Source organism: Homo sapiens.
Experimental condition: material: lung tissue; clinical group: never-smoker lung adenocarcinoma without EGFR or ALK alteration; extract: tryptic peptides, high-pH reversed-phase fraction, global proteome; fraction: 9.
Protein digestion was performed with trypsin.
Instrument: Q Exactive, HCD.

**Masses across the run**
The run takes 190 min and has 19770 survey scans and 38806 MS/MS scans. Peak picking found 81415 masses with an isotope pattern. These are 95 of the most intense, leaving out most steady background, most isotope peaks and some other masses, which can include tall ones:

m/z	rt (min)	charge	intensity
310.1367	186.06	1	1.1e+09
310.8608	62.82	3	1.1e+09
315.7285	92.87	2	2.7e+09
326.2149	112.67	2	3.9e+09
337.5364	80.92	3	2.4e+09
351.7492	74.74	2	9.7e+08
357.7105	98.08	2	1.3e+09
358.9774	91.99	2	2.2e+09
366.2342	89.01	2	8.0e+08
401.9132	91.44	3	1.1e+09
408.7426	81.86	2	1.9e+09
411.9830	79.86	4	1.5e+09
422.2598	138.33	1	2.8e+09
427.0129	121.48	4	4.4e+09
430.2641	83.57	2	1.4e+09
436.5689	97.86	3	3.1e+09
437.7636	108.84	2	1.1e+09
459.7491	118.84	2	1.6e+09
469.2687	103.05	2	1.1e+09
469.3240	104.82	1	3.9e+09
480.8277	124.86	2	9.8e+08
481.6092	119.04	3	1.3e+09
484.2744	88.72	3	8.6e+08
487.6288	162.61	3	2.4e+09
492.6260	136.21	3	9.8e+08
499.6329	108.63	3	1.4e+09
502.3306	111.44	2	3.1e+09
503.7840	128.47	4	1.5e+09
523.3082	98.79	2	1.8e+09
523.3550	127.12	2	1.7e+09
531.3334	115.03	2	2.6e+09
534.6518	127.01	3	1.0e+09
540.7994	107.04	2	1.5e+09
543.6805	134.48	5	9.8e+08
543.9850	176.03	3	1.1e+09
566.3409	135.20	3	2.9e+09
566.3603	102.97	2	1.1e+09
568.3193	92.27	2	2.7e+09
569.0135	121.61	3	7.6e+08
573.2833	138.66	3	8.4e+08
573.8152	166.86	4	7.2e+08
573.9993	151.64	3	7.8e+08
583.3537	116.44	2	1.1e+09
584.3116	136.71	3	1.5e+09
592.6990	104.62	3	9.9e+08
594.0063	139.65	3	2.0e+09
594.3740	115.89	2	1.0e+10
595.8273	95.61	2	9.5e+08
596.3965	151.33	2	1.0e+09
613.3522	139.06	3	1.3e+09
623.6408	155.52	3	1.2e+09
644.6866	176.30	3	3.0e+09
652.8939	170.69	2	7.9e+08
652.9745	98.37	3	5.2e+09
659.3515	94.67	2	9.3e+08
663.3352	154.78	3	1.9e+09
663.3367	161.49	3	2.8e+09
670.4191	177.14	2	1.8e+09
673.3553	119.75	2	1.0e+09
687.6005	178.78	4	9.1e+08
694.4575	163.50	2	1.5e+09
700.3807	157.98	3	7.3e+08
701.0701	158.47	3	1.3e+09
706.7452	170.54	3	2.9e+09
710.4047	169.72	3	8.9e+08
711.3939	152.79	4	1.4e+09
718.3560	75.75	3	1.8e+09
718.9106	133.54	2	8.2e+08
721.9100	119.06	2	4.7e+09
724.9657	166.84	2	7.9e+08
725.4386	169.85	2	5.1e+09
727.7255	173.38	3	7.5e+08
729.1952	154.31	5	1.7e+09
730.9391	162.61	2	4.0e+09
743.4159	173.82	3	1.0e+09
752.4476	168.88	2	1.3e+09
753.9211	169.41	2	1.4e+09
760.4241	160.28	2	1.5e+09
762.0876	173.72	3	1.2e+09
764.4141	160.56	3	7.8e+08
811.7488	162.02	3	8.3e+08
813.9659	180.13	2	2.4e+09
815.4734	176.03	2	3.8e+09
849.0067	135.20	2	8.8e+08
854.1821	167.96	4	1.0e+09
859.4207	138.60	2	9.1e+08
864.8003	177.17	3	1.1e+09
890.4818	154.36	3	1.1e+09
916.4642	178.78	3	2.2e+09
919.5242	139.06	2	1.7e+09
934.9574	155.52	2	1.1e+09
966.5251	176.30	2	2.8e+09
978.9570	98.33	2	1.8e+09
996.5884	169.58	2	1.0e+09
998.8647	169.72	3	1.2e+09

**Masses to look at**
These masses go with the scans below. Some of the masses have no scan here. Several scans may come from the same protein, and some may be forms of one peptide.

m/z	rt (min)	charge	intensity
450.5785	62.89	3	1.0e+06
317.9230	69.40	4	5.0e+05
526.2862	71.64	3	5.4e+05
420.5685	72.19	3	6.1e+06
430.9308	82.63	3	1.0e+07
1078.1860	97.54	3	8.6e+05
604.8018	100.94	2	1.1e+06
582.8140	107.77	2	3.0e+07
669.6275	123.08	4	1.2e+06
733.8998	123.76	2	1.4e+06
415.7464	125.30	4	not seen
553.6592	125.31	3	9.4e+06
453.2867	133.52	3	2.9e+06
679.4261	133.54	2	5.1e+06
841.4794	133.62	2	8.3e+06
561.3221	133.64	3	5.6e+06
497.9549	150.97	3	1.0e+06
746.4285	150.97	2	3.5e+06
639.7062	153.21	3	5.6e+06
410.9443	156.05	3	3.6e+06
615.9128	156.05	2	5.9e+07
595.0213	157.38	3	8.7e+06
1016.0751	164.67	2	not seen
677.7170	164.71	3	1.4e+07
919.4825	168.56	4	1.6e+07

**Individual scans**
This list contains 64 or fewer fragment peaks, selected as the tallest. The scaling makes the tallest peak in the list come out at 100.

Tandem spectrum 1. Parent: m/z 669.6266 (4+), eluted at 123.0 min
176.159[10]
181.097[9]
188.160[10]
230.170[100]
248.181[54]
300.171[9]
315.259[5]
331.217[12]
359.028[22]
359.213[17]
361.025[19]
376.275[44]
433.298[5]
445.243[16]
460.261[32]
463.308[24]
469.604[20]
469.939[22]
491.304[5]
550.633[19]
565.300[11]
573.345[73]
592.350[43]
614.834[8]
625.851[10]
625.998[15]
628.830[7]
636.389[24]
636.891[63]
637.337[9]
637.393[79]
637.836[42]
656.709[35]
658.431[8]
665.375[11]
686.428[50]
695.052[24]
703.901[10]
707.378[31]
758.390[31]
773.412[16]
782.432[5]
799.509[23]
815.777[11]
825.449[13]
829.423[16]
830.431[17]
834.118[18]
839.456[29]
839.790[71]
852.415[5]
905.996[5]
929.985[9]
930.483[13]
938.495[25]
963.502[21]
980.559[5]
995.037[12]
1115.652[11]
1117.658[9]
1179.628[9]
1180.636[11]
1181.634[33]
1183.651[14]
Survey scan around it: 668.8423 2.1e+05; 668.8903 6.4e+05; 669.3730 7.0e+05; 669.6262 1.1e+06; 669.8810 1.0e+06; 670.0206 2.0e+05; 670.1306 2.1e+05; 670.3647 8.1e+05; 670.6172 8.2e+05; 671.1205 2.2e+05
Suggested sequence: (tmt)-TELILPEQDRK(tmt)ADDESK(tmt) picked at isotope +1
Confidence in the match: 99%
Protein: Protein AHNAK2 (AHNAK2, Q8IVF2)
What each peak is:
176.159[10] n/a
181.097[9] n/a
188.160[10] n/a
230.170[100] whole tag
248.181[54] n/a
300.171[9] n/a
315.259[5] n/a
331.217[12] b1
359.028[22] n/a
359.213[17] n/a
361.025[19] n/a
376.275[44] y1
433.298[5] n/a
445.243[16] n/a
460.261[32] b2
463.308[24] y2
469.604[20] y8(3+)
469.939[22] y8(3+) M+1
491.304[5] n/a
550.633[19] y10(3+)
565.300[11] n/a
573.345[73] b3
592.350[43] y3
614.834[8] n/a
625.851[10] y7(2+)
625.998[15] y12(3+)
628.830[7] n/a
636.389[24] n/a
636.891[63] n/a
637.337[9] n/a
637.393[79] n/a
637.836[42] n/a
656.709[35] b13(3+)
658.431[8] a4
665.375[11] n/a
686.428[50] b4
695.052[24] b14(3+)
703.901[10] y8(2+)
707.378[31] y4
758.390[31] n/a
773.412[16] n/a
782.432[5] n/a
799.509[23] b5
815.777[11] n/a
825.449[13] y10(2+)
829.423[16] n/a
830.431[17] n/a
834.118[18] n/a
839.456[29] n/a
839.790[71] n/a
852.415[5] n/a
905.996[5] n/a
929.985[9] y12-17(2+)
930.483[13] y12-17(2+) M+1
938.495[25] y12(2+)
963.502[21] n/a
980.559[5] n/a
995.037[12] y13(2+)
1115.652[11] n/a
1117.658[9] n/a
1179.628[9] n/a
1180.636[11] n/a
1181.634[33] n/a
1183.651[14] n/a

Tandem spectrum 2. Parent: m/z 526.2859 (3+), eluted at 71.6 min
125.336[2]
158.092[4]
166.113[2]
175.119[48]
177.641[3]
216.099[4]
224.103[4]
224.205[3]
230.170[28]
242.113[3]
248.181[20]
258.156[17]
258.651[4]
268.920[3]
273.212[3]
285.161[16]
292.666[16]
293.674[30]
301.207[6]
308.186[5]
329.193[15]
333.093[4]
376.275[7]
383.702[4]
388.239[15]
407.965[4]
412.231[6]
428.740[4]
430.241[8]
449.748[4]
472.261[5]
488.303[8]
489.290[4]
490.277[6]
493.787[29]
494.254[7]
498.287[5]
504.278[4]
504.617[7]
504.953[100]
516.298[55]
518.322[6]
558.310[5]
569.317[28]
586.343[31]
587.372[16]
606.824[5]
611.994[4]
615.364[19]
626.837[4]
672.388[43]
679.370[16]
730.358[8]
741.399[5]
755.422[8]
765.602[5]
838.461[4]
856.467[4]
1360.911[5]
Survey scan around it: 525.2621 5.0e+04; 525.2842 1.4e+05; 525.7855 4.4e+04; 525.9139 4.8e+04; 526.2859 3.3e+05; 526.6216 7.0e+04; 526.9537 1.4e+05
Suggested sequence: (tmt)-ASQVGM(ox)TAPGTRR
Confidence in the match: 99%
Protein: Calponin-2 (CNN2, Q99439)
What each peak is:
125.336[2] n/a
158.092[4] y1-17
166.113[2] y2(2+)
175.119[48] y1
177.641[3] n/a
216.099[4] int SQ
224.103[4] n/a
224.205[3] n/a
230.170[28] whole tag
242.113[3] n/a
248.181[20] n/a
258.156[17] int TR
258.651[4] n/a
268.920[3] n/a
273.212[3] a1
285.161[16] y5-17(2+)
292.666[16] n/a
293.674[30] y5(2+)
301.207[6] b1
308.186[5] n/a
329.193[15] y6(2+)
333.093[4] n/a
376.275[7] n/a
383.702[4] n/a
388.239[15] b2
407.965[4] n/a
412.231[6] int PGTR
428.740[4] n/a
430.241[8] n/a
449.748[4] n/a
472.261[5] y4-17
488.303[8] a3
489.290[4] y4
490.277[6] n/a
493.787[29] n/a
494.254[7] n/a
498.287[5] b3-18
504.278[4] n/a
504.617[7] n/a
504.953[100] p-64(3+)
516.298[55] b3
518.322[6] n/a
558.310[5] n/a
569.317[28] y5-17
586.343[31] y5
587.372[16] a4
606.824[5] n/a
611.994[4] n/a
615.364[19] b4
626.837[4] n/a
672.388[43] b5
679.370[16] n/a
730.358[8] n/a
741.399[5] y7-17
755.422[8] b6-64
765.602[5] n/a
838.461[4] n/a
856.467[4] b7-64
1360.911[5] n/a

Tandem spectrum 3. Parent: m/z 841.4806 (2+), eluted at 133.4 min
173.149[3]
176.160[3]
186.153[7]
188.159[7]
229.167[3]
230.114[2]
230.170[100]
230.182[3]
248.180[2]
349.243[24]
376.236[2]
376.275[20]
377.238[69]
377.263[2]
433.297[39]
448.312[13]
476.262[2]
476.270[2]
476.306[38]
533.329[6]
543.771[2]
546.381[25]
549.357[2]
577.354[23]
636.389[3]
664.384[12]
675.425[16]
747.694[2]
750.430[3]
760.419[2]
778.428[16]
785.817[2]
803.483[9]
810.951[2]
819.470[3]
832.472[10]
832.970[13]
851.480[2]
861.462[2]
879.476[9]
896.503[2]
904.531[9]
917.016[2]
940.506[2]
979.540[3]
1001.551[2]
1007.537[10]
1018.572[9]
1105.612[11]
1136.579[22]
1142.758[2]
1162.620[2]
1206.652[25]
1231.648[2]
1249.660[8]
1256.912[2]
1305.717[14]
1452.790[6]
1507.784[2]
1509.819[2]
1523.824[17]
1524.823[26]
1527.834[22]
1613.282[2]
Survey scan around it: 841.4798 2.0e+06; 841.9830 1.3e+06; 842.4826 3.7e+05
Suggested sequence: (tmt)-FVTSNTQELGK(tmt)
Confidence in the match: 99%
Protein: Serrate RNA effector molecule homolog (SRRT, Q9BXP5)
What each peak is:
173.149[3] n/a
176.160[3] n/a
186.153[7] n/a
188.159[7] n/a
229.167[3] n/a
230.114[2] int TQ
230.170[100] whole tag
230.182[3] n/a
248.180[2] n/a
349.243[24] a1
376.236[2] n/a
376.275[20] y1
377.238[69] b1
377.263[2] n/a
433.297[39] y2
448.312[13] a2
476.262[2] n/a
476.270[2] n/a
476.306[38] b2
533.329[6] n/a
543.771[2] n/a
546.381[25] y3
549.357[2] a3
577.354[23] b3
636.389[3] a4
664.384[12] b4
675.425[16] y4
747.694[2] n/a
750.430[3] a5
760.419[2] b5-18
778.428[16] b5
785.817[2] n/a
803.483[9] y5
810.951[2] n/a
819.470[3] n/a
832.472[10] p-18(2+)
832.970[13] p-17(2+)
851.480[2] a6
861.462[2] b6-18
879.476[9] b6
896.503[2] n/a
904.531[9] y6
917.016[2] n/a
940.506[2] n/a
979.540[3] a7
1001.551[2] y7-17
1007.537[10] b7
1018.572[9] y7
1105.612[11] y8
1136.579[22] b8
1142.758[2] n/a
1162.620[2] n/a
1206.652[25] y9
1231.648[2] b9-18
1249.660[8] b9
1256.912[2] n/a
1305.717[14] y10
1452.790[6] n/a
1507.784[2] n/a
1509.819[2] n/a
1523.824[17] n/a
1524.823[26] n/a
1527.834[22] n/a
1613.282[2] n/a

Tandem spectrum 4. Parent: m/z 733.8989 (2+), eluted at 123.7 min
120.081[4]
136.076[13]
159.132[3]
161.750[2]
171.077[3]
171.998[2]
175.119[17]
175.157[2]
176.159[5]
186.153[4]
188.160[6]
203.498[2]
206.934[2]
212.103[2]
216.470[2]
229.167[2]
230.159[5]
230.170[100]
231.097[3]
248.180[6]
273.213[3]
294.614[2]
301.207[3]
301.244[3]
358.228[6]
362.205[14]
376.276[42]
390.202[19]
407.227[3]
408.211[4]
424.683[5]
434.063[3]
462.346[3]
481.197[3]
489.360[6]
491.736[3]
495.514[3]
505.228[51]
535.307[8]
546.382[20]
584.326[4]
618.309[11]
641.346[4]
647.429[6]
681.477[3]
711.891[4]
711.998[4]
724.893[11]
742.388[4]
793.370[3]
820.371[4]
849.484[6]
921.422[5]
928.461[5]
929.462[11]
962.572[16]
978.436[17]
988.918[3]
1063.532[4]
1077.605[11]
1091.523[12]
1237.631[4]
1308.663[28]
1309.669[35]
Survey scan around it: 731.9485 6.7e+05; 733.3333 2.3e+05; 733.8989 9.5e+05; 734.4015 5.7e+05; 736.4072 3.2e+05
Suggested sequence: (tmt)-C(cam)DLDSTGLK(tmt)
Confidence in the match: 99%
Protein: Protein AHNAK2 (AHNAK2, Q8IVF2)
What each peak is:
120.081[4] n/a
136.076[13] n/a
159.132[3] n/a
161.750[2] n/a
171.077[3] n/a
171.998[2] n/a
175.119[17] n/a
175.157[2] n/a
176.159[5] n/a
186.153[4] n/a
188.160[6] n/a
203.498[2] n/a
206.934[2] n/a
212.103[2] n/a
216.470[2] n/a
229.167[2] n/a
230.159[5] n/a
230.170[100] whole tag
231.097[3] n/a
248.180[6] n/a
273.213[3] n/a
294.614[2] n/a
301.207[3] n/a
301.244[3] n/a
358.228[6] n/a
362.205[14] a1
376.276[42] y1
390.202[19] b1
407.227[3] n/a
408.211[4] n/a
424.683[5] n/a
434.063[3] n/a
462.346[3] n/a
481.197[3] n/a
489.360[6] y2
491.736[3] n/a
495.514[3] n/a
505.228[51] b2
535.307[8] n/a
546.382[20] y3
584.326[4] n/a
618.309[11] b3
641.346[4] n/a
647.429[6] y4
681.477[3] n/a
711.891[4] n/a
711.998[4] n/a
724.893[11] p-18(2+)
742.388[4] n/a
793.370[3] n/a
820.371[4] b5
849.484[6] y6
921.422[5] b6
928.461[5] n/a
929.462[11] n/a
962.572[16] y7
978.436[17] b7
988.918[3] n/a
1063.532[4] a8
1077.605[11] y8
1091.523[12] b8
1237.631[4] n/a
1308.663[28] n/a
1309.669[35] n/a

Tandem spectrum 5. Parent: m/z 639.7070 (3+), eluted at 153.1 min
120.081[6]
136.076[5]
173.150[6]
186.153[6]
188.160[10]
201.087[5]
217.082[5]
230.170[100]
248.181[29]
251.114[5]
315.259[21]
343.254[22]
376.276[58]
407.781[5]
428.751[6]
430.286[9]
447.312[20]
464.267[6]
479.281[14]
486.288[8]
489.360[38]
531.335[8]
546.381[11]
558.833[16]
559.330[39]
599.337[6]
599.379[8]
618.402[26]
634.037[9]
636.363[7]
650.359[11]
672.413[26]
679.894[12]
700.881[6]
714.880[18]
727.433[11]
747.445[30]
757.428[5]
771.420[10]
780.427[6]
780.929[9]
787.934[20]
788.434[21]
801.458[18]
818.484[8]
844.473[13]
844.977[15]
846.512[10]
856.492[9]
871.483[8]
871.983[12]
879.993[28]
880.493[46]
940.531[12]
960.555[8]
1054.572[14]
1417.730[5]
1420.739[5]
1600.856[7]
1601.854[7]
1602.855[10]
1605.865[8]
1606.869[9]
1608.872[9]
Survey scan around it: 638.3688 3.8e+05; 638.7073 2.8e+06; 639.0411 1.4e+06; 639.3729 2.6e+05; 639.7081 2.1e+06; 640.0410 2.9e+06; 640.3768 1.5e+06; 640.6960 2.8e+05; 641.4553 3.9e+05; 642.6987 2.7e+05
Suggested sequence: (tmt)-ISELERNVEELK(tmt)
Confidence in the match: 99%
Protein: Laminin subunit beta-1 (LAMB1, P07942)
What each peak is:
120.081[6] n/a
136.076[5] n/a
173.150[6] n/a
186.153[6] n/a
188.160[10] n/a
201.087[5] n/a
217.082[5] int SE
230.170[100] whole tag
248.181[29] n/a
251.114[5] n/a
315.259[21] a1
343.254[22] b1
376.276[58] y1
407.781[5] n/a
428.751[6] n/a
430.286[9] b2
447.312[20] n/a
464.267[6] n/a
479.281[14] b6(2+)
486.288[8] n/a
489.360[38] y2
531.335[8] a3
546.381[11] n/a
558.833[16] y7(2+)
559.330[39] b3
599.337[6] n/a
599.379[8] n/a
618.402[26] y3
634.037[9] p-17(3+)
636.363[7] n/a
650.359[11] b9(2+)
672.413[26] b4
679.894[12] y9(2+)
700.881[6] n/a
714.880[18] b10(2+)
727.433[11] n/a
747.445[30] y4
757.428[5] n/a
771.420[10] b11(2+)
780.427[6] n/a
780.929[9] n/a
787.934[20] y11(2+)
788.434[21] y11(2+) M+1
801.458[18] b5
818.484[8] n/a
844.473[13] n/a
844.977[15] n/a
846.512[10] y5
856.492[9] n/a
871.483[8] n/a
871.983[12] n/a
879.993[28] n/a
880.493[46] n/a
940.531[12] b6-17
960.555[8] y6
1054.572[14] b7-17
1417.730[5] n/a
1420.739[5] n/a
1600.856[7] n/a
1601.854[7] n/a
1602.855[10] n/a
1605.865[8] n/a
1606.869[9] n/a
1608.872[9] n/a

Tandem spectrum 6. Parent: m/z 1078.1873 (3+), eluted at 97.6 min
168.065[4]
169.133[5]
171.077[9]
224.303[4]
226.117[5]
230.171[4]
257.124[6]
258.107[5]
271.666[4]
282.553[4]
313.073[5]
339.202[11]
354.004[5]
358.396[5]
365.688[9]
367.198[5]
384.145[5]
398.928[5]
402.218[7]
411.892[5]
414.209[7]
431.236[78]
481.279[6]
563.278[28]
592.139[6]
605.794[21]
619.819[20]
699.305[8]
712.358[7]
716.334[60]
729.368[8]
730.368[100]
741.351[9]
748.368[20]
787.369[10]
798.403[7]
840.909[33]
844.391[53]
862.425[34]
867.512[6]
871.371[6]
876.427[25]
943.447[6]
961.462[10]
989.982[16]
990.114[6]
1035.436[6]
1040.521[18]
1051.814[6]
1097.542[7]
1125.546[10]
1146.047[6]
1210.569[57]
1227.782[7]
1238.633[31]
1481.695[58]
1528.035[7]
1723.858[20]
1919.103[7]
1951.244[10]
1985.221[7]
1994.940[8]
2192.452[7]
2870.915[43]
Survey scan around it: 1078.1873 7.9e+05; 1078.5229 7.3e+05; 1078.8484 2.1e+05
Suggested sequence: (tmt)-GDRGDP(ox)GPAGLP(ox)GSQGAP(ox)GTP(ox)GPVGAP(ox)GDAGQR
Confidence in the match: 75%
Alternative assignments: anything else 25%
Protein: Collagen alpha-2(V) chain (COL5A2, P05997), if the peptide is right
What each peak is:
168.065[4] n/a
169.133[5] n/a
171.077[9] int P(ox)G
224.303[4] n/a
226.117[5] int GPA
230.171[4] whole tag
257.124[6] int QGA
258.107[5] int P(ox)GS
271.666[4] n/a
282.553[4] n/a
313.073[5] n/a
339.202[11] int PAGL
354.004[5] n/a
358.396[5] n/a
365.688[9] b5(2+)
367.198[5] int P(ox)GPV
384.145[5] n/a
398.928[5] n/a
402.218[7] b2
411.892[5] n/a
414.209[7] y4-17
431.236[78] y4
481.279[6] n/a
563.278[28] b10(2+)
592.139[6] n/a
605.794[21] y13(2+)
619.819[20] b11(2+)
699.305[8] y7-17
712.358[7] b5-18
716.334[60] y7
729.368[8] n/a
730.368[100] b5
741.351[9] y16(2+)
748.368[20] b14(2+)
787.369[10] y8
798.403[7] n/a
840.909[33] b16(2+)
844.391[53] y9
862.425[34] n/a
867.512[6] n/a
871.371[6] n/a
876.427[25] b17(2+)
943.447[6] n/a
961.462[10] b19(2+)
989.982[16] n/a
990.114[6] n/a
1035.436[6] n/a
1040.521[18] n/a
1051.814[6] n/a
1097.542[7] y12
1125.546[10] b10
1146.047[6] n/a
1210.569[57] y13
1227.782[7] n/a
1238.633[31] b11
1481.695[58] y16
1528.035[7] n/a
1723.858[20] n/a
1919.103[7] n/a
1951.244[10] n/a
1985.221[7] n/a
1994.940[8] n/a
2192.452[7] n/a
2870.915[43] n/a

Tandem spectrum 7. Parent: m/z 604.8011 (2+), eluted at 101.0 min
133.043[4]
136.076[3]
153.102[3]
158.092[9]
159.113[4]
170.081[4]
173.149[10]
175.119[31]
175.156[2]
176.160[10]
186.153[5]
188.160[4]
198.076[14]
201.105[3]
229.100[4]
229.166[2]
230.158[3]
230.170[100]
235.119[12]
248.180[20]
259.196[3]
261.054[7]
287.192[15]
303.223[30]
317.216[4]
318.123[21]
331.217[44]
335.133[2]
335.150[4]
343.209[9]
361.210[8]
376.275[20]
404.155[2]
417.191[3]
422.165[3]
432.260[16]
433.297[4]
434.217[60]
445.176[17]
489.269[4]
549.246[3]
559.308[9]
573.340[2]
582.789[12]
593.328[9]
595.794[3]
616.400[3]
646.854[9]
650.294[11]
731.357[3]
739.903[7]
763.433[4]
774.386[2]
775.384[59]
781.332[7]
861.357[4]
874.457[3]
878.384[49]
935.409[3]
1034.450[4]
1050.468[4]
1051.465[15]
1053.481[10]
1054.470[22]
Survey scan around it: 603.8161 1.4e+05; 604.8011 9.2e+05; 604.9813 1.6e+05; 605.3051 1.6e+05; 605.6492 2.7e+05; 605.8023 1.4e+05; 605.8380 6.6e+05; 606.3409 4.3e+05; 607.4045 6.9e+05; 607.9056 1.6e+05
Suggested sequence: (tmt)-TPMTDVC(cam)R
Confidence in the match: 99%
Protein: Laminin subunit beta-1 (LAMB1, P07942)
What each peak is:
133.043[4] Imm-C(cam)
136.076[3] n/a
153.102[3] n/a
158.092[9] y1-17
159.113[4] n/a
170.081[4] n/a
173.149[10] n/a
175.119[31] y1
175.156[2] n/a
176.160[10] n/a
186.153[5] n/a
188.160[4] n/a
198.076[14] n/a
201.105[3] int PM-28
229.100[4] int PM
229.166[2] n/a
230.158[3] n/a
230.170[100] whole tag
235.119[12] n/a
248.180[20] n/a
259.196[3] n/a
261.054[7] n/a
287.192[15] n/a
303.223[30] a1
317.216[4] n/a
318.123[21] y2-17
331.217[44] b1
335.133[2] n/a
335.150[4] y2
343.209[9] n/a
361.210[8] n/a
376.275[20] n/a
404.155[2] n/a
417.191[3] y3-17
422.165[3] n/a
432.260[16] n/a
433.297[4] n/a
434.217[60] y3
445.176[17] int PMTD
489.269[4] n/a
549.246[3] y4
559.308[9] b3
573.340[2] n/a
582.789[12] n/a
593.328[9] n/a
595.794[3] p-18(2+)
616.400[3] n/a
646.854[9] n/a
650.294[11] y5
731.357[3] n/a
739.903[7] n/a
763.433[4] n/a
774.386[2] n/a
775.384[59] b5
781.332[7] y6
861.357[4] y7-17
874.457[3] b6
878.384[49] y7
935.409[3] n/a
1034.450[4] n/a
1050.468[4] n/a
1051.465[15] n/a
1053.481[10] n/a
1054.470[22] n/a

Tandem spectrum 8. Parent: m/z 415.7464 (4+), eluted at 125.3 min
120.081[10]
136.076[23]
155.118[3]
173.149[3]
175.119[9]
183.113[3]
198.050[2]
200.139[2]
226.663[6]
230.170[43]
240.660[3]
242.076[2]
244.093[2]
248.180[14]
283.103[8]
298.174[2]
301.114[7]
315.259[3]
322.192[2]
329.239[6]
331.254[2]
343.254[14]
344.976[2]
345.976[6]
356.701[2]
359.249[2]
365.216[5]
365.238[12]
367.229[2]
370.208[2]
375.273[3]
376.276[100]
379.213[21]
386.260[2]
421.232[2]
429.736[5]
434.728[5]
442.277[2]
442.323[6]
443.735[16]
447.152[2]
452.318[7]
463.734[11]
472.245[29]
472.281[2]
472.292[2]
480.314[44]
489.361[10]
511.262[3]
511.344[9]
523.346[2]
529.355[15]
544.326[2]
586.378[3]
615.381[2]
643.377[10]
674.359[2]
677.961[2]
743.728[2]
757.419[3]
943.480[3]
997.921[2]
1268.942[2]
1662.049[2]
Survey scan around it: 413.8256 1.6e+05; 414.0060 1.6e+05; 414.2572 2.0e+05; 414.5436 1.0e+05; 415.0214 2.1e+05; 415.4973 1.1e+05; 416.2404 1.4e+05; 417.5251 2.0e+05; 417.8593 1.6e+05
Suggested sequence: (tmt)-LHYNEGLNIK(tmt) picked at isotope +1
Confidence in the match: 99%
Protein: Protein phosphatase inhibitor 2 family member B (PPP1R2B, Q6NXS1) (or a close relative)
What each peak is:
120.081[10] n/a
136.076[23] Imm-Y
155.118[3] n/a
173.149[3] n/a
175.119[9] n/a
183.113[3] n/a
198.050[2] n/a
200.139[2] n/a
226.663[6] n/a
230.170[43] whole tag
240.660[3] b2(2+)
242.076[2] n/a
244.093[2] int NE
248.180[14] n/a
283.103[8] int NEG-18
298.174[2] n/a
301.114[7] int NEG
315.259[3] a1
322.192[2] b3(2+)
329.239[6] n/a
331.254[2] n/a
343.254[14] b1
344.976[2] n/a
345.976[6] n/a
356.701[2] n/a
359.249[2] y1-17
365.216[5] n/a
365.238[12] n/a
367.229[2] n/a
370.208[2] b4-18(2+)
375.273[3] n/a
376.276[100] y1
379.213[21] b4(2+)
386.260[2] n/a
421.232[2] n/a
429.736[5] n/a
434.728[5] b5-18(2+)
442.277[2] n/a
442.323[6] n/a
443.735[16] b5(2+)
447.152[2] n/a
452.318[7] a2
463.734[11] b6-17(2+)
472.245[29] b6(2+)
472.281[2] n/a
472.292[2] n/a
480.314[44] b2
489.361[10] y2
511.262[3] n/a
511.344[9] n/a
523.346[2] n/a
529.355[15] n/a
544.326[2] n/a
586.378[3] y3-17
615.381[2] a3
643.377[10] b3
674.359[2] n/a
677.961[2] n/a
743.728[2] n/a
757.419[3] b4
943.480[3] b6
997.921[2] n/a
1268.942[2] n/a
1662.049[2] n/a

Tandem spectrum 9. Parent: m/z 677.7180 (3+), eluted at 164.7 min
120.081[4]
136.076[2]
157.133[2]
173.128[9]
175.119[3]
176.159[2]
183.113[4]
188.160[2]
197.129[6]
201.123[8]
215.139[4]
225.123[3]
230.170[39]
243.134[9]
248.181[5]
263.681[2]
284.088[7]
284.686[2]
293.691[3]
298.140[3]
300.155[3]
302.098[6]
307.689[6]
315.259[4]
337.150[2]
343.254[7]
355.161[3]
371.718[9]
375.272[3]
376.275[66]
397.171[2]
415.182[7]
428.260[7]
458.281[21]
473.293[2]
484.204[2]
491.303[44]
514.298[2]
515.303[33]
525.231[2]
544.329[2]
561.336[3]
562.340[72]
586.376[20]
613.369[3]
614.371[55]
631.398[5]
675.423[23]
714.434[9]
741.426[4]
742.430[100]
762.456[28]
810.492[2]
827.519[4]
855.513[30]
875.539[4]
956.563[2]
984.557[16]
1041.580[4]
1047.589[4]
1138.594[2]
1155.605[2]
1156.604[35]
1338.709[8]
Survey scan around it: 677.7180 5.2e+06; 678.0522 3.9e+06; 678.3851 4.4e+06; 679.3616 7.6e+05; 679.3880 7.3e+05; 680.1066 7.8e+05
Suggested sequence: (tmt)-LDGVQLEGDLSLADK(tmt)
Confidence in the match: 99%
Protein: Protein AHNAK2 (AHNAK2, Q8IVF2)
What each peak is:
120.081[4] n/a
136.076[2] n/a
157.133[2] n/a
173.128[9] int LS-28
175.119[3] n/a
176.159[2] n/a
183.113[4] int LS-18
188.160[2] n/a
197.129[6] n/a
201.123[8] int LS
215.139[4] int LE-28
225.123[3] int LE-18
230.170[39] whole tag
243.134[9] int LE
248.181[5] n/a
263.681[2] n/a
284.088[7] int EGD-18
284.686[2] n/a
293.691[3] n/a
298.140[3] n/a
300.155[3] int LEG
302.098[6] int EGD
307.689[6] n/a
315.259[4] a1
337.150[2] n/a
343.254[7] b1
355.161[3] n/a
371.718[9] n/a
375.272[3] n/a
376.275[66] y1
397.171[2] n/a
415.182[7] int LEGD
428.260[7] n/a
458.281[21] b2
473.293[2] y2-18
484.204[2] n/a
491.303[44] y2
514.298[2] n/a
515.303[33] b3
525.231[2] n/a
544.329[2] y3-18
561.336[3] n/a
562.340[72] y3
586.376[20] a4
613.369[3] n/a
614.371[55] b4
631.398[5] n/a
675.423[23] y4
714.434[9] a5
741.426[4] n/a
742.430[100] b5
762.456[28] y5
810.492[2] n/a
827.519[4] a6
855.513[30] b6
875.539[4] y6
956.563[2] a7
984.557[16] b7
1041.580[4] b8
1047.589[4] y8
1138.594[2] b9-18
1155.605[2] n/a
1156.604[35] b9
1338.709[8] b11-18

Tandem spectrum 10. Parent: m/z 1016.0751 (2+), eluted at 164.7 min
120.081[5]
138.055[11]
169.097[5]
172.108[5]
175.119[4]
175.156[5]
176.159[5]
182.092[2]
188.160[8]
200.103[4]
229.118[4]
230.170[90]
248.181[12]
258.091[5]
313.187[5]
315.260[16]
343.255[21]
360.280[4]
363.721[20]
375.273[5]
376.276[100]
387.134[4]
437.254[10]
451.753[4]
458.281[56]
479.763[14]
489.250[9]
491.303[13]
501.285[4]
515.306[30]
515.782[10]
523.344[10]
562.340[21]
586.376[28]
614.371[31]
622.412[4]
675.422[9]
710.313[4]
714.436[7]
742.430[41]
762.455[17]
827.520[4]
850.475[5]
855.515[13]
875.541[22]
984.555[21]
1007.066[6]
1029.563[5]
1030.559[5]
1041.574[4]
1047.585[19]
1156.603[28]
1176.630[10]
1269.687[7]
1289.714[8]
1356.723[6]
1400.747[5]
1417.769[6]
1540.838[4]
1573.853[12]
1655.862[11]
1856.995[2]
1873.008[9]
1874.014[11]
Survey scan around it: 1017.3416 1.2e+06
The same neutral mass as scan 9, at another charge and at about the same time. Recurring here: scan 9's b9, y1, y2, y3, y4, y5, y6 and y8.
Suggested sequence: (tmt)-LDGVQLEGDLSLADK(tmt)
Confidence in the match: 99%
Protein: Protein AHNAK2 (AHNAK2, Q8IVF2)
What each peak is:
120.081[5] n/a
138.055[11] n/a
169.097[5] n/a
172.108[5] n/a
175.119[4] n/a
175.156[5] n/a
176.159[5] n/a
182.092[2] n/a
188.160[8] n/a
200.103[4] n/a
229.118[4] int DL
230.170[90] whole tag
248.181[12] n/a
258.091[5] n/a
313.187[5] n/a
315.260[16] a1
343.255[21] b1
360.280[4] n/a
363.721[20] n/a
375.273[5] n/a
376.276[100] y1
387.134[4] n/a
437.254[10] n/a
451.753[4] n/a
458.281[56] b2
479.763[14] n/a
489.250[9] n/a
491.303[13] y2
501.285[4] n/a
515.306[30] b3
515.782[10] y8-17(2+)
523.344[10] n/a
562.340[21] y3
586.376[28] a4
614.371[31] b4
622.412[4] n/a
675.422[9] y4
710.313[4] n/a
714.436[7] a5
742.430[41] b5
762.455[17] y5
827.520[4] a6
850.475[5] n/a
855.515[13] b6
875.541[22] y6
984.555[21] b7
1007.066[6] p-18(2+)
1029.563[5] n/a
1030.559[5] y8-17
1041.574[4] b8
1047.585[19] y8
1156.603[28] b9
1176.630[10] y9
1269.687[7] b10
1289.714[8] y10
1356.723[6] b11
1400.747[5] y11-17
1417.769[6] y11
1540.838[4] b13
1573.853[12] y13
1655.862[11] b14
1856.995[2] n/a
1873.008[9] n/a
1874.014[11] n/a

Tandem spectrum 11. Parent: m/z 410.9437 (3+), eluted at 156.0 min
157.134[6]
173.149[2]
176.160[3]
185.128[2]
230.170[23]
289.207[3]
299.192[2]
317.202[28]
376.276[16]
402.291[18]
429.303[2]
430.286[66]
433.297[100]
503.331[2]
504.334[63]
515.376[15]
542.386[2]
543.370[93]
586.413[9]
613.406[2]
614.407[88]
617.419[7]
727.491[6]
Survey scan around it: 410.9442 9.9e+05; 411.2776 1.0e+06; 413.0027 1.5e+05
Suggested sequence: (tmt)-SLLALAGK(tmt)
Confidence in the match: 99%
Protein: Calponin-2 (CNN2, Q99439)
What each peak is:
157.134[6] int LA-28
173.149[2] n/a
176.160[3] n/a
185.128[2] int LA
230.170[23] whole tag
289.207[3] a1
299.192[2] n/a
317.202[28] b1
376.276[16] y1
402.291[18] a2
429.303[2] n/a
430.286[66] b2
433.297[100] y2
503.331[2] n/a
504.334[63] y3
515.376[15] a3
542.386[2] n/a
543.370[93] b3
586.413[9] a4
613.406[2] n/a
614.407[88] b4
617.419[7] y4
727.491[6] b5

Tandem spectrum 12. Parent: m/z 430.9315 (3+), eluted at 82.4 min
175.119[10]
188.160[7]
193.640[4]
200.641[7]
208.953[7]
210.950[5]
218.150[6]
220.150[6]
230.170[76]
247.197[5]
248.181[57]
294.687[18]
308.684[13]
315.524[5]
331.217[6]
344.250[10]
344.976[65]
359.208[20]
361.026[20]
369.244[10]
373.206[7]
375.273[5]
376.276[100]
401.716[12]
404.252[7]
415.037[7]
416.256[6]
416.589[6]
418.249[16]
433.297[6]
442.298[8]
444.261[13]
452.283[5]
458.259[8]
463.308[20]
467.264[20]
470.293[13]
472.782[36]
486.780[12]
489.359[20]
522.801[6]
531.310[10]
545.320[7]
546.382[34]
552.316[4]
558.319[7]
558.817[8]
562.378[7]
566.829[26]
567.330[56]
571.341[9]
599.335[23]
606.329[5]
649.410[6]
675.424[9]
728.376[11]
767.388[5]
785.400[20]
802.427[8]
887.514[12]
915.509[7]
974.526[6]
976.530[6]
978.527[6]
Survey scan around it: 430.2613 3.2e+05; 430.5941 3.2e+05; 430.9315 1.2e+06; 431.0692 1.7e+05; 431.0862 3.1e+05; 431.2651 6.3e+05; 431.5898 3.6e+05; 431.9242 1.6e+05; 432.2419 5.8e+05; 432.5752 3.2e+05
Suggested sequence: (tmt)-RTEEGLK(tmt)
Confidence in the match: 99%
Protein: Protein AHNAK2 (AHNAK2, Q8IVF2)
What each peak is:
175.119[10] n/a
188.160[7] n/a
193.640[4] b1(2+)
200.641[7] n/a
208.953[7] n/a
210.950[5] n/a
218.150[6] n/a
220.150[6] n/a
230.170[76] whole tag
247.197[5] n/a
248.181[57] n/a
294.687[18] n/a
308.684[13] b3(2+)
315.524[5] n/a
331.217[6] n/a
344.250[10] n/a
344.976[65] n/a
359.208[20] n/a
361.026[20] n/a
369.244[10] n/a
373.206[7] b4(2+)
375.273[5] n/a
376.276[100] y1
401.716[12] b5(2+)
404.252[7] n/a
415.037[7] n/a
416.256[6] n/a
416.589[6] n/a
418.249[16] n/a
433.297[6] n/a
442.298[8] n/a
444.261[13] n/a
452.283[5] n/a
458.259[8] b6(2+)
463.308[20] n/a
467.264[20] n/a
470.293[13] b2-17
472.782[36] n/a
486.780[12] n/a
489.359[20] y2
522.801[6] n/a
531.310[10] n/a
545.320[7] n/a
546.382[34] y3
552.316[4] n/a
558.319[7] n/a
558.817[8] n/a
562.378[7] n/a
566.829[26] n/a
567.330[56] n/a
571.341[9] n/a
599.335[23] b3-17
606.329[5] n/a
649.410[6] n/a
675.424[9] y4
728.376[11] b4-17
767.388[5] n/a
785.400[20] b5-17
802.427[8] b5
887.514[12] a6
915.509[7] b6
974.526[6] n/a
976.530[6] n/a
978.527[6] n/a

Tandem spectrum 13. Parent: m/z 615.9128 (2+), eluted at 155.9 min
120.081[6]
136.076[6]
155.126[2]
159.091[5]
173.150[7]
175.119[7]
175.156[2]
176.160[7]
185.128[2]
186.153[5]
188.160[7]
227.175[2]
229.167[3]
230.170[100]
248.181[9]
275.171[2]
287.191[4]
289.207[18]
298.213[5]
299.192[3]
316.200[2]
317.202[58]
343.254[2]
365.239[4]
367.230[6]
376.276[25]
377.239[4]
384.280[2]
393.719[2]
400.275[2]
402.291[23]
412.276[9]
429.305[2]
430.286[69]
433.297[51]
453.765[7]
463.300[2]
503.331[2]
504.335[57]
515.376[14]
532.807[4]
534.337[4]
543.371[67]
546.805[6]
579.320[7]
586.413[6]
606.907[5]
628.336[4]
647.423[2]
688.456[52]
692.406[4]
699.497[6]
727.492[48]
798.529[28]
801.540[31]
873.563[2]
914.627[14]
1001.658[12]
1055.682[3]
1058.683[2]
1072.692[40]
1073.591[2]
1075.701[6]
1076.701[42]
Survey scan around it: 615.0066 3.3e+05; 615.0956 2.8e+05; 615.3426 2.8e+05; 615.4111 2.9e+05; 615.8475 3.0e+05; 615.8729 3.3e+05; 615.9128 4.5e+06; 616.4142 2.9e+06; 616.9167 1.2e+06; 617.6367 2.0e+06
The same neutral mass as scan 11, at another charge and at about the same time. Recurring here: that scan's b1, b2, b3, b5, y1, y2 and y3.
Suggested sequence: (tmt)-SLLALAGK(tmt)
Confidence in the match: 99%
Protein: Calponin-2 (CNN2, Q99439)
What each peak is:
120.081[6] n/a
136.076[6] n/a
155.126[2] n/a
159.091[5] n/a
173.150[7] n/a
175.119[7] n/a
175.156[2] n/a
176.160[7] n/a
185.128[2] int LA
186.153[5] n/a
188.160[7] n/a
227.175[2] int LL
229.167[3] n/a
230.170[100] whole tag
248.181[9] n/a
275.171[2] n/a
287.191[4] n/a
289.207[18] a1
298.213[5] int LLA
299.192[3] n/a
316.200[2] n/a
317.202[58] b1
343.254[2] n/a
365.239[4] n/a
367.230[6] n/a
376.276[25] y1
377.239[4] n/a
384.280[2] n/a
393.719[2] n/a
400.275[2] n/a
402.291[23] a2
412.276[9] b2-18
429.305[2] n/a
430.286[69] b2
433.297[51] y2
453.765[7] n/a
463.300[2] n/a
503.331[2] n/a
504.335[57] y3
515.376[14] a3
532.807[4] n/a
534.337[4] n/a
543.371[67] b3
546.805[6] n/a
579.320[7] n/a
586.413[6] n/a
606.907[5] p-18(2+)
628.336[4] n/a
647.423[2] n/a
688.456[52] y5
692.406[4] n/a
699.497[6] a5
727.492[48] b5
798.529[28] b6
801.540[31] y6
873.563[2] n/a
914.627[14] y7
1001.658[12] n/a
1055.682[3] n/a
1058.683[2] n/a
1072.692[40] n/a
1073.591[2] n/a
1075.701[6] n/a
1076.701[42] n/a

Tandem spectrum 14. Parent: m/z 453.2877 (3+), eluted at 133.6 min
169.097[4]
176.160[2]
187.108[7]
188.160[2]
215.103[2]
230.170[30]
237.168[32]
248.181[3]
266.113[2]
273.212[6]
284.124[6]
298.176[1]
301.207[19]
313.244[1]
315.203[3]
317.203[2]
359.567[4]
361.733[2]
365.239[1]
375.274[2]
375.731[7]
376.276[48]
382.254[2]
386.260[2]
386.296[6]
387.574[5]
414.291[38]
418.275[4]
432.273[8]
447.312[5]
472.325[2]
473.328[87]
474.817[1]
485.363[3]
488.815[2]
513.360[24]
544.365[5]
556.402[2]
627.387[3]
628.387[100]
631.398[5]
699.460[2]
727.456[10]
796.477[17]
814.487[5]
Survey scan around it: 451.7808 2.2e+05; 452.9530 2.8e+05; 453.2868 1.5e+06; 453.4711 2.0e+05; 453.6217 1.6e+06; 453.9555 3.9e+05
Suggested sequence: (tmt)-ALVDVSAPK(tmt)
Confidence in the match: 99%
Protein: Protein AHNAK2 (AHNAK2, Q8IVF2)
What each peak is:
169.097[4] int AP
176.160[2] n/a
187.108[7] int VS
188.160[2] n/a
215.103[2] int VD
230.170[30] whole tag
237.168[32] y2(2+)
248.181[3] n/a
266.113[2] n/a
273.212[6] a1
284.124[6] n/a
298.176[1] n/a
301.207[19] b1
313.244[1] n/a
315.203[3] n/a
317.203[2] n/a
359.567[4] n/a
361.733[2] n/a
365.239[1] n/a
375.274[2] n/a
375.731[7] n/a
376.276[48] y1
382.254[2] n/a
386.260[2] n/a
386.296[6] a2
387.574[5] n/a
414.291[38] b2
418.275[4] n/a
432.273[8] n/a
447.312[5] n/a
472.325[2] n/a
473.328[87] y2
474.817[1] n/a
485.363[3] a3
488.815[2] n/a
513.360[24] b3
544.365[5] y3
556.402[2] n/a
627.387[3] n/a
628.387[100] b4
631.398[5] y4
699.460[2] a5
727.456[10] b5
796.477[17] b6-18
814.487[5] b6

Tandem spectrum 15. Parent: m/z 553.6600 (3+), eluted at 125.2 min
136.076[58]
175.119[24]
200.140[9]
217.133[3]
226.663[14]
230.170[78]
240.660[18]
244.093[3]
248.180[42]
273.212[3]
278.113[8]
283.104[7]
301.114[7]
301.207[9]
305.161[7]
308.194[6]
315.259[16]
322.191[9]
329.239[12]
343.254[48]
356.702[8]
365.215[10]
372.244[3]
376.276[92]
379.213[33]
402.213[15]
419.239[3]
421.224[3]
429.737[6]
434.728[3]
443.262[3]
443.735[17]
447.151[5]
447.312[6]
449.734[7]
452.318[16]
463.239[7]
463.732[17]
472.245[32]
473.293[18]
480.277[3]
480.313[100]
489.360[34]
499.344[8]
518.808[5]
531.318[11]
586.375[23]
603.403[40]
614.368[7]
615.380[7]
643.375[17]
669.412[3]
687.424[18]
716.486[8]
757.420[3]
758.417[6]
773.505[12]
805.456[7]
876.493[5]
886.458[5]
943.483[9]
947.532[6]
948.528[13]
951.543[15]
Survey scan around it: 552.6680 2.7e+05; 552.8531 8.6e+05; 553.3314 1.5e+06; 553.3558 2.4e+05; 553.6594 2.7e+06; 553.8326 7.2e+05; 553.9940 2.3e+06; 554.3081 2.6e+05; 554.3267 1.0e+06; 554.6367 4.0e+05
Suggested sequence: (tmt)-LHYNEGLNIK(tmt)
Confidence in the match: 99%
Protein: Protein phosphatase inhibitor 2 family member B (PPP1R2B, Q6NXS1) (or a close relative)
What each peak is:
136.076[58] Imm-Y
175.119[24] n/a
200.140[9] n/a
217.133[3] n/a
226.663[14] n/a
230.170[78] whole tag
240.660[18] b2(2+)
244.093[3] int NE
248.180[42] n/a
273.212[3] n/a
278.113[8] int YN
283.104[7] int NEG-18
301.114[7] int NEG
301.207[9] n/a
305.161[7] n/a
308.194[6] n/a
315.259[16] a1
322.191[9] b3(2+)
329.239[12] n/a
343.254[48] b1
356.702[8] n/a
365.215[10] n/a
372.244[3] n/a
376.276[92] y1
379.213[33] b4(2+)
402.213[15] n/a
419.239[3] n/a
421.224[3] n/a
429.737[6] n/a
434.728[3] b5-18(2+)
443.262[3] y6-17(2+)
443.735[17] b5(2+)
447.151[5] n/a
447.312[6] n/a
449.734[7] n/a
452.318[16] a2
463.239[7] b6-18(2+)
463.732[17] b6-17(2+)
472.245[32] b6(2+)
473.293[18] n/a
480.277[3] n/a
480.313[100] b2
489.360[34] y2
499.344[8] n/a
518.808[5] n/a
531.318[11] n/a
586.375[23] y3-17
603.403[40] y3
614.368[7] n/a
615.380[7] a3
643.375[17] b3
669.412[3] n/a
687.424[18] n/a
716.486[8] y4
757.420[3] b4
758.417[6] n/a
773.505[12] y5
805.456[7] n/a
876.493[5] n/a
886.458[5] b5
943.483[9] b6
947.532[6] n/a
948.528[13] n/a
951.543[15] n/a

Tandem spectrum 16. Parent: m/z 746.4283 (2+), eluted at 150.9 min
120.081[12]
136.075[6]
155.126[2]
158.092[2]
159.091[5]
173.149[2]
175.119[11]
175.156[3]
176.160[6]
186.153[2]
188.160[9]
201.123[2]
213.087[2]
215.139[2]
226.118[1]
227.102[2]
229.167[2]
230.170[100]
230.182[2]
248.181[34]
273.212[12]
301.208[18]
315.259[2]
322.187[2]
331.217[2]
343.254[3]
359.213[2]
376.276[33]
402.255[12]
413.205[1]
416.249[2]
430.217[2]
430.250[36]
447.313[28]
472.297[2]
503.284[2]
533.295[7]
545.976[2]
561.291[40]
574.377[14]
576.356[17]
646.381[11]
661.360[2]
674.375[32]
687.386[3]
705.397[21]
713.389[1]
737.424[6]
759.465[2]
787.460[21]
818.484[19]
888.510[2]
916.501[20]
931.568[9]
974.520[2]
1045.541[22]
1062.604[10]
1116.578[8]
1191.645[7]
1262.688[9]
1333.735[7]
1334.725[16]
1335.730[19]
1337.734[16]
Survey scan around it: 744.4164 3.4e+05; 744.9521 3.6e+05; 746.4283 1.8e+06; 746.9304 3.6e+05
Suggested sequence: (tmt)-AEMLLEEAK(tmt)
Confidence in the match: 99%
Protein: Laminin subunit beta-1 (LAMB1, P07942)
What each peak is:
120.081[12] n/a
136.075[6] n/a
155.126[2] n/a
158.092[2] n/a
159.091[5] n/a
173.149[2] n/a
175.119[11] n/a
175.156[3] n/a
176.160[6] n/a
186.153[2] n/a
188.160[9] n/a
201.123[2] n/a
213.087[2] n/a
215.139[2] n/a
226.118[1] n/a
227.102[2] n/a
229.167[2] n/a
230.170[100] whole tag
230.182[2] n/a
248.181[34] n/a
273.212[12] a1
301.208[18] b1
315.259[2] n/a
322.187[2] n/a
331.217[2] n/a
343.254[3] n/a
359.213[2] n/a
376.276[33] y1
402.255[12] a2
413.205[1] n/a
416.249[2] n/a
430.217[2] n/a
430.250[36] b2
447.313[28] y2
472.297[2] n/a
503.284[2] n/a
533.295[7] a3
545.976[2] n/a
561.291[40] b3
574.377[14] n/a
576.356[17] y3
646.381[11] a4
661.360[2] n/a
674.375[32] b4
687.386[3] y4-18
705.397[21] y4
713.389[1] n/a
737.424[6] p-18(2+)
759.465[2] a5
787.460[21] b5
818.484[19] y5
888.510[2] a6
916.501[20] b6
931.568[9] y6
974.520[2] n/a
1045.541[22] b7
1062.604[10] y7
1116.578[8] b8
1191.645[7] y8
1262.688[9] n/a
1333.735[7] n/a
1334.725[16] n/a
1335.730[19] n/a
1337.734[16] n/a

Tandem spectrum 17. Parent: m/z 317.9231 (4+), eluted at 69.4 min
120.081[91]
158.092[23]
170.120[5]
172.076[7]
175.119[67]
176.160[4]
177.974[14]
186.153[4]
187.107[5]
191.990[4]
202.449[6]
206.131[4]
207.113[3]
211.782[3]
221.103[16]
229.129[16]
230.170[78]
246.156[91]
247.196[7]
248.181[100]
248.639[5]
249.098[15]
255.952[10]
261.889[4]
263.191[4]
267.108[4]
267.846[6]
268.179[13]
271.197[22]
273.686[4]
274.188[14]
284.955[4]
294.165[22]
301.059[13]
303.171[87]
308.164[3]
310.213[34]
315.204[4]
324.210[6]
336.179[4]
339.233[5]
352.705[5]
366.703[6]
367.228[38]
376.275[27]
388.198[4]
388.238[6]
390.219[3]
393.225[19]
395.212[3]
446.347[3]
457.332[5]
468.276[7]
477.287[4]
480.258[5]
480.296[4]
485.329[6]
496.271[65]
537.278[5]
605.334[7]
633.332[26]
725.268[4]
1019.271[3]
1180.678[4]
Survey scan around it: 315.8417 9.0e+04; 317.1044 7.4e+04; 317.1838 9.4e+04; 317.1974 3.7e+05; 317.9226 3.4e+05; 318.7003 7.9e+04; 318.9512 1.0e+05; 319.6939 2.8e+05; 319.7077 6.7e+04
Suggested sequence: (tmt)-HEHVGSFAR
Confidence in the match: 99%
Protein: Elongin-A (ELOA, Q14241)
What each peak is:
120.081[91] Imm-F
158.092[23] y1-17
170.120[5] n/a
172.076[7] n/a
175.119[67] y1
176.160[4] n/a
177.974[14] n/a
186.153[4] n/a
187.107[5] n/a
191.990[4] n/a
202.449[6] n/a
206.131[4] n/a
207.113[3] n/a
211.782[3] b3(3+)
221.103[16] n/a
229.129[16] y2-17
230.170[78] whole tag
246.156[91] y2
247.196[7] n/a
248.181[100] n/a
248.639[5] b2(2+)
249.098[15] int EH-18
255.952[10] n/a
261.889[4] n/a
263.191[4] n/a
267.108[4] int EH
267.846[6] n/a
268.179[13] n/a
271.197[22] n/a
273.686[4] n/a
274.188[14] n/a
284.955[4] n/a
294.165[22] n/a
301.059[13] n/a
303.171[87] n/a
308.164[3] b3-18(2+)
310.213[34] n/a
315.204[4] n/a
324.210[6] n/a
336.179[4] n/a
339.233[5] a1
352.705[5] n/a
366.703[6] b4(2+)
367.228[38] b1
376.275[27] n/a
388.198[4] n/a
388.238[6] n/a
390.219[3] n/a
393.225[19] y3
395.212[3] b5(2+)
446.347[3] n/a
457.332[5] n/a
468.276[7] a2
477.287[4] n/a
480.258[5] y4
480.296[4] n/a
485.329[6] n/a
496.271[65] b2
537.278[5] y5
605.334[7] a3
633.332[26] b3
725.268[4] n/a
1019.271[3] n/a
1180.678[4] n/a

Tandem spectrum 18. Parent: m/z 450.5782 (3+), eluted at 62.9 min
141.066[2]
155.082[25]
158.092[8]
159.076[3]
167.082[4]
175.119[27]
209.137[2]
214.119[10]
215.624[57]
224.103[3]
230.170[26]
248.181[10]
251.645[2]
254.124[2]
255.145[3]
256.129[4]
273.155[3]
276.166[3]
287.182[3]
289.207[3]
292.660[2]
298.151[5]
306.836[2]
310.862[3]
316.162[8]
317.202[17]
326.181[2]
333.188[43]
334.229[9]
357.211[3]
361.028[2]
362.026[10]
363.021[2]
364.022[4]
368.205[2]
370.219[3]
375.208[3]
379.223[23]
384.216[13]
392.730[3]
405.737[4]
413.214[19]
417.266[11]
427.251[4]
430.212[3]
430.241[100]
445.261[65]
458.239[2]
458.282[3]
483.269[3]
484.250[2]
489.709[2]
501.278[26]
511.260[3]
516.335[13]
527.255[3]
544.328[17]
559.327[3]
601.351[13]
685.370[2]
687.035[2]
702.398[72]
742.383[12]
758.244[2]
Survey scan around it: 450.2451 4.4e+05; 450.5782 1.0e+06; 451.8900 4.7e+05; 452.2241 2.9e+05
Suggested sequence: (tmt)-SQVGM(ox)TAPGTR
Confidence in the match: 90%
Protein: Calponin-2 (CNN2, Q99439)
What each peak is:
141.066[2] int GT-18
155.082[25] int PG
158.092[8] y1-17
159.076[3] int GT
167.082[4] n/a
175.119[27] y1
209.137[2] n/a
214.119[10] n/a
215.624[57] y4(2+)
224.103[3] n/a
230.170[26] whole tag
248.181[10] n/a
251.645[2] n/a
254.124[2] n/a
255.145[3] n/a
256.129[4] int PGT
273.155[3] n/a
276.166[3] y2
287.182[3] n/a
289.207[3] a1
292.660[2] y6-18(2+)
298.151[5] n/a
306.836[2] n/a
310.862[3] n/a
316.162[8] y3-17
317.202[17] b1
326.181[2] n/a
333.188[43] y3
334.229[9] n/a
357.211[3] n/a
361.028[2] n/a
362.026[10] n/a
363.021[2] n/a
364.022[4] n/a
368.205[2] n/a
370.219[3] n/a
375.208[3] n/a
379.223[23] n/a
384.216[13] n/a
392.730[3] n/a
405.737[4] n/a
413.214[19] y4-17
417.266[11] a2
427.251[4] b2-18
430.212[3] n/a
430.241[100] y4
445.261[65] b2
458.239[2] n/a
458.282[3] n/a
483.269[3] y5-18
484.250[2] y5-17
489.709[2] n/a
501.278[26] y5
511.260[3] n/a
516.335[13] a3
527.255[3] n/a
544.328[17] b3
559.327[3] n/a
601.351[13] b4
685.370[2] n/a
687.035[2] n/a
702.398[72] n/a
742.383[12] y8-64
758.244[2] n/a

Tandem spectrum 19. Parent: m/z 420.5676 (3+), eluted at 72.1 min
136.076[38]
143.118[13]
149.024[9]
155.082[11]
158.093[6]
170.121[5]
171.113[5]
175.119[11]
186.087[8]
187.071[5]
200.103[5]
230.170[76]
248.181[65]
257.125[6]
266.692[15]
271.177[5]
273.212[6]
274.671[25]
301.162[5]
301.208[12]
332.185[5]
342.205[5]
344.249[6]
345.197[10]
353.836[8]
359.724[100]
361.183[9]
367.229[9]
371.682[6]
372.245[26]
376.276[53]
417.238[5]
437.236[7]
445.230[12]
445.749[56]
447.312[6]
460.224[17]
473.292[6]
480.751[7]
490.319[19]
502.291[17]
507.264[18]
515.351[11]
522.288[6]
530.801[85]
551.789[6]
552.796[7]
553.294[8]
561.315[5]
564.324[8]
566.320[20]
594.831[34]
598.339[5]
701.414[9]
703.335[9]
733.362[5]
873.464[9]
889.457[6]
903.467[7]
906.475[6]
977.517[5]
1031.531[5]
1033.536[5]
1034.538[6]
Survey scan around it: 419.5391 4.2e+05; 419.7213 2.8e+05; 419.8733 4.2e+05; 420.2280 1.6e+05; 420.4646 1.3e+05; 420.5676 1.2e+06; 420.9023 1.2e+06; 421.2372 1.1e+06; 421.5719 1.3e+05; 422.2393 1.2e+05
Suggested sequence: AGAGLGDGERK(tmt)
Confidence in the match: 99%
Protein: Serrate RNA effector molecule homolog (SRRT, Q9BXP5)
What each peak is:
136.076[38] n/a
143.118[13] int GL-28
149.024[9] n/a
155.082[11] n/a
158.093[6] n/a
170.121[5] n/a
171.113[5] int GL
175.119[11] n/a
186.087[8] int GAG
187.071[5] int GE
200.103[5] b3
230.170[76] whole tag
248.181[65] n/a
257.125[6] b4
266.692[15] y2(2+)
271.177[5] n/a
273.212[6] n/a
274.671[25] n/a
301.162[5] n/a
301.208[12] n/a
332.185[5] n/a
342.205[5] n/a
344.249[6] n/a
345.197[10] n/a
353.836[8] n/a
359.724[100] y4(2+)
361.183[9] n/a
367.229[9] n/a
371.682[6] n/a
372.245[26] n/a
376.276[53] y1
417.238[5] y5(2+)
437.236[7] y6-17(2+)
445.230[12] n/a
445.749[56] y6(2+)
447.312[6] n/a
460.224[17] n/a
473.292[6] n/a
480.751[7] n/a
490.319[19] n/a
502.291[17] y7(2+)
507.264[18] n/a
515.351[11] y2-17
522.288[6] y8-17(2+)
530.801[85] y8(2+)
551.789[6] n/a
552.796[7] n/a
553.294[8] n/a
561.315[5] n/a
564.324[8] n/a
566.320[20] y9(2+)
594.831[34] y10(2+)
598.339[5] n/a
701.414[9] y4-17
703.335[9] n/a
733.362[5] n/a
873.464[9] y6-17
889.457[6] n/a
903.467[7] n/a
906.475[6] n/a
977.517[5] n/a
1031.531[5] n/a
1033.536[5] n/a
1034.538[6] n/a

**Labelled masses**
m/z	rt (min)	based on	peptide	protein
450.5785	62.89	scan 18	(tmt)-SQVGM(ox)TAPGTR	CNN2
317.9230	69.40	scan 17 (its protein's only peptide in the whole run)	(tmt)-HEHVGSFAR	ELOA (rests on one peptide)
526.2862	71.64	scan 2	(tmt)-ASQVGM(ox)TAPGTRR	CNN2
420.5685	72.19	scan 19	AGAGLGDGERK(tmt)	SRRT
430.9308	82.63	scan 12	(tmt)-RTEEGLK(tmt)	AHNAK2
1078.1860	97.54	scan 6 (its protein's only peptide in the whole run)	(tmt)-GDRGDP(ox)GPAGLP(ox)GSQGAP(ox)GTP(ox)GPVGAP(ox)GDAGQR (uncertain)	COL5A2, if the peptide is right (rests on one peptide)
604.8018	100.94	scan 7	(tmt)-TPMTDVC(cam)R	LAMB1
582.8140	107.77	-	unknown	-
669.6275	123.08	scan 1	(tmt)-TELILPEQDRK(tmt)ADDESK(tmt) picked at isotope +1	AHNAK2
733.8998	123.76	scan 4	(tmt)-C(cam)DLDSTGLK(tmt)	AHNAK2
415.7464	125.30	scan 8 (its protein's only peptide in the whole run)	(tmt)-LHYNEGLNIK(tmt) picked at isotope +1	PPP1R2B (or a close relative) (rests on one peptide)
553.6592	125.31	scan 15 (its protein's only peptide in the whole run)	(tmt)-LHYNEGLNIK(tmt)	PPP1R2B (or a close relative) (rests on one peptide)
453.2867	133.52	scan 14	(tmt)-ALVDVSAPK(tmt)	AHNAK2
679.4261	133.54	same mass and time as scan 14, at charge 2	(tmt)-ALVDVSAPK(tmt)	AHNAK2
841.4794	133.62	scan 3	(tmt)-FVTSNTQELGK(tmt)	SRRT
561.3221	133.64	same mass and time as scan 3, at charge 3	(tmt)-FVTSNTQELGK(tmt)	SRRT
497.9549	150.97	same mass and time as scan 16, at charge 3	(tmt)-AEMLLEEAK(tmt)	LAMB1
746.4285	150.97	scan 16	(tmt)-AEMLLEEAK(tmt)	LAMB1
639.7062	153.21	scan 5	(tmt)-ISELERNVEELK(tmt)	LAMB1
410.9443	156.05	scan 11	(tmt)-SLLALAGK(tmt)	CNN2
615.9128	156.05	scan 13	(tmt)-SLLALAGK(tmt)	CNN2
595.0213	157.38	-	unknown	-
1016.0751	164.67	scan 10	(tmt)-LDGVQLEGDLSLADK(tmt)	AHNAK2
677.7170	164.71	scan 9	(tmt)-LDGVQLEGDLSLADK(tmt)	AHNAK2
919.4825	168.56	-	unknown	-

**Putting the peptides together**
- Scans 1, 4, 9, 10, 12 and 14: 5 peptides of Protein AHNAK2 (AHNAK2, Q8IVF2). These scans cover residues 628-634, 1019-1027, 4110-4124, 5271-5279 and 5770-5786 of its 5795 residues.
- Scans 2, 11, 13 and 18: 3 peptides of Calponin-2 (CNN2, Q99439). These scans cover residues 123-130 and 216-228 of its 309 residues.
- Scans 3 and 19: 2 peptides of Serrate RNA effector molecule homolog (SRRT, Q9BXP5). These scans cover residues 291-301 and 700-710 of its 876 residues.
- Scans 5, 7 and 16: 3 peptides of Laminin subunit beta-1 (LAMB1, P07942). These scans cover residues 749-756, 1571-1579 and 1648-1659 of its 1786 residues.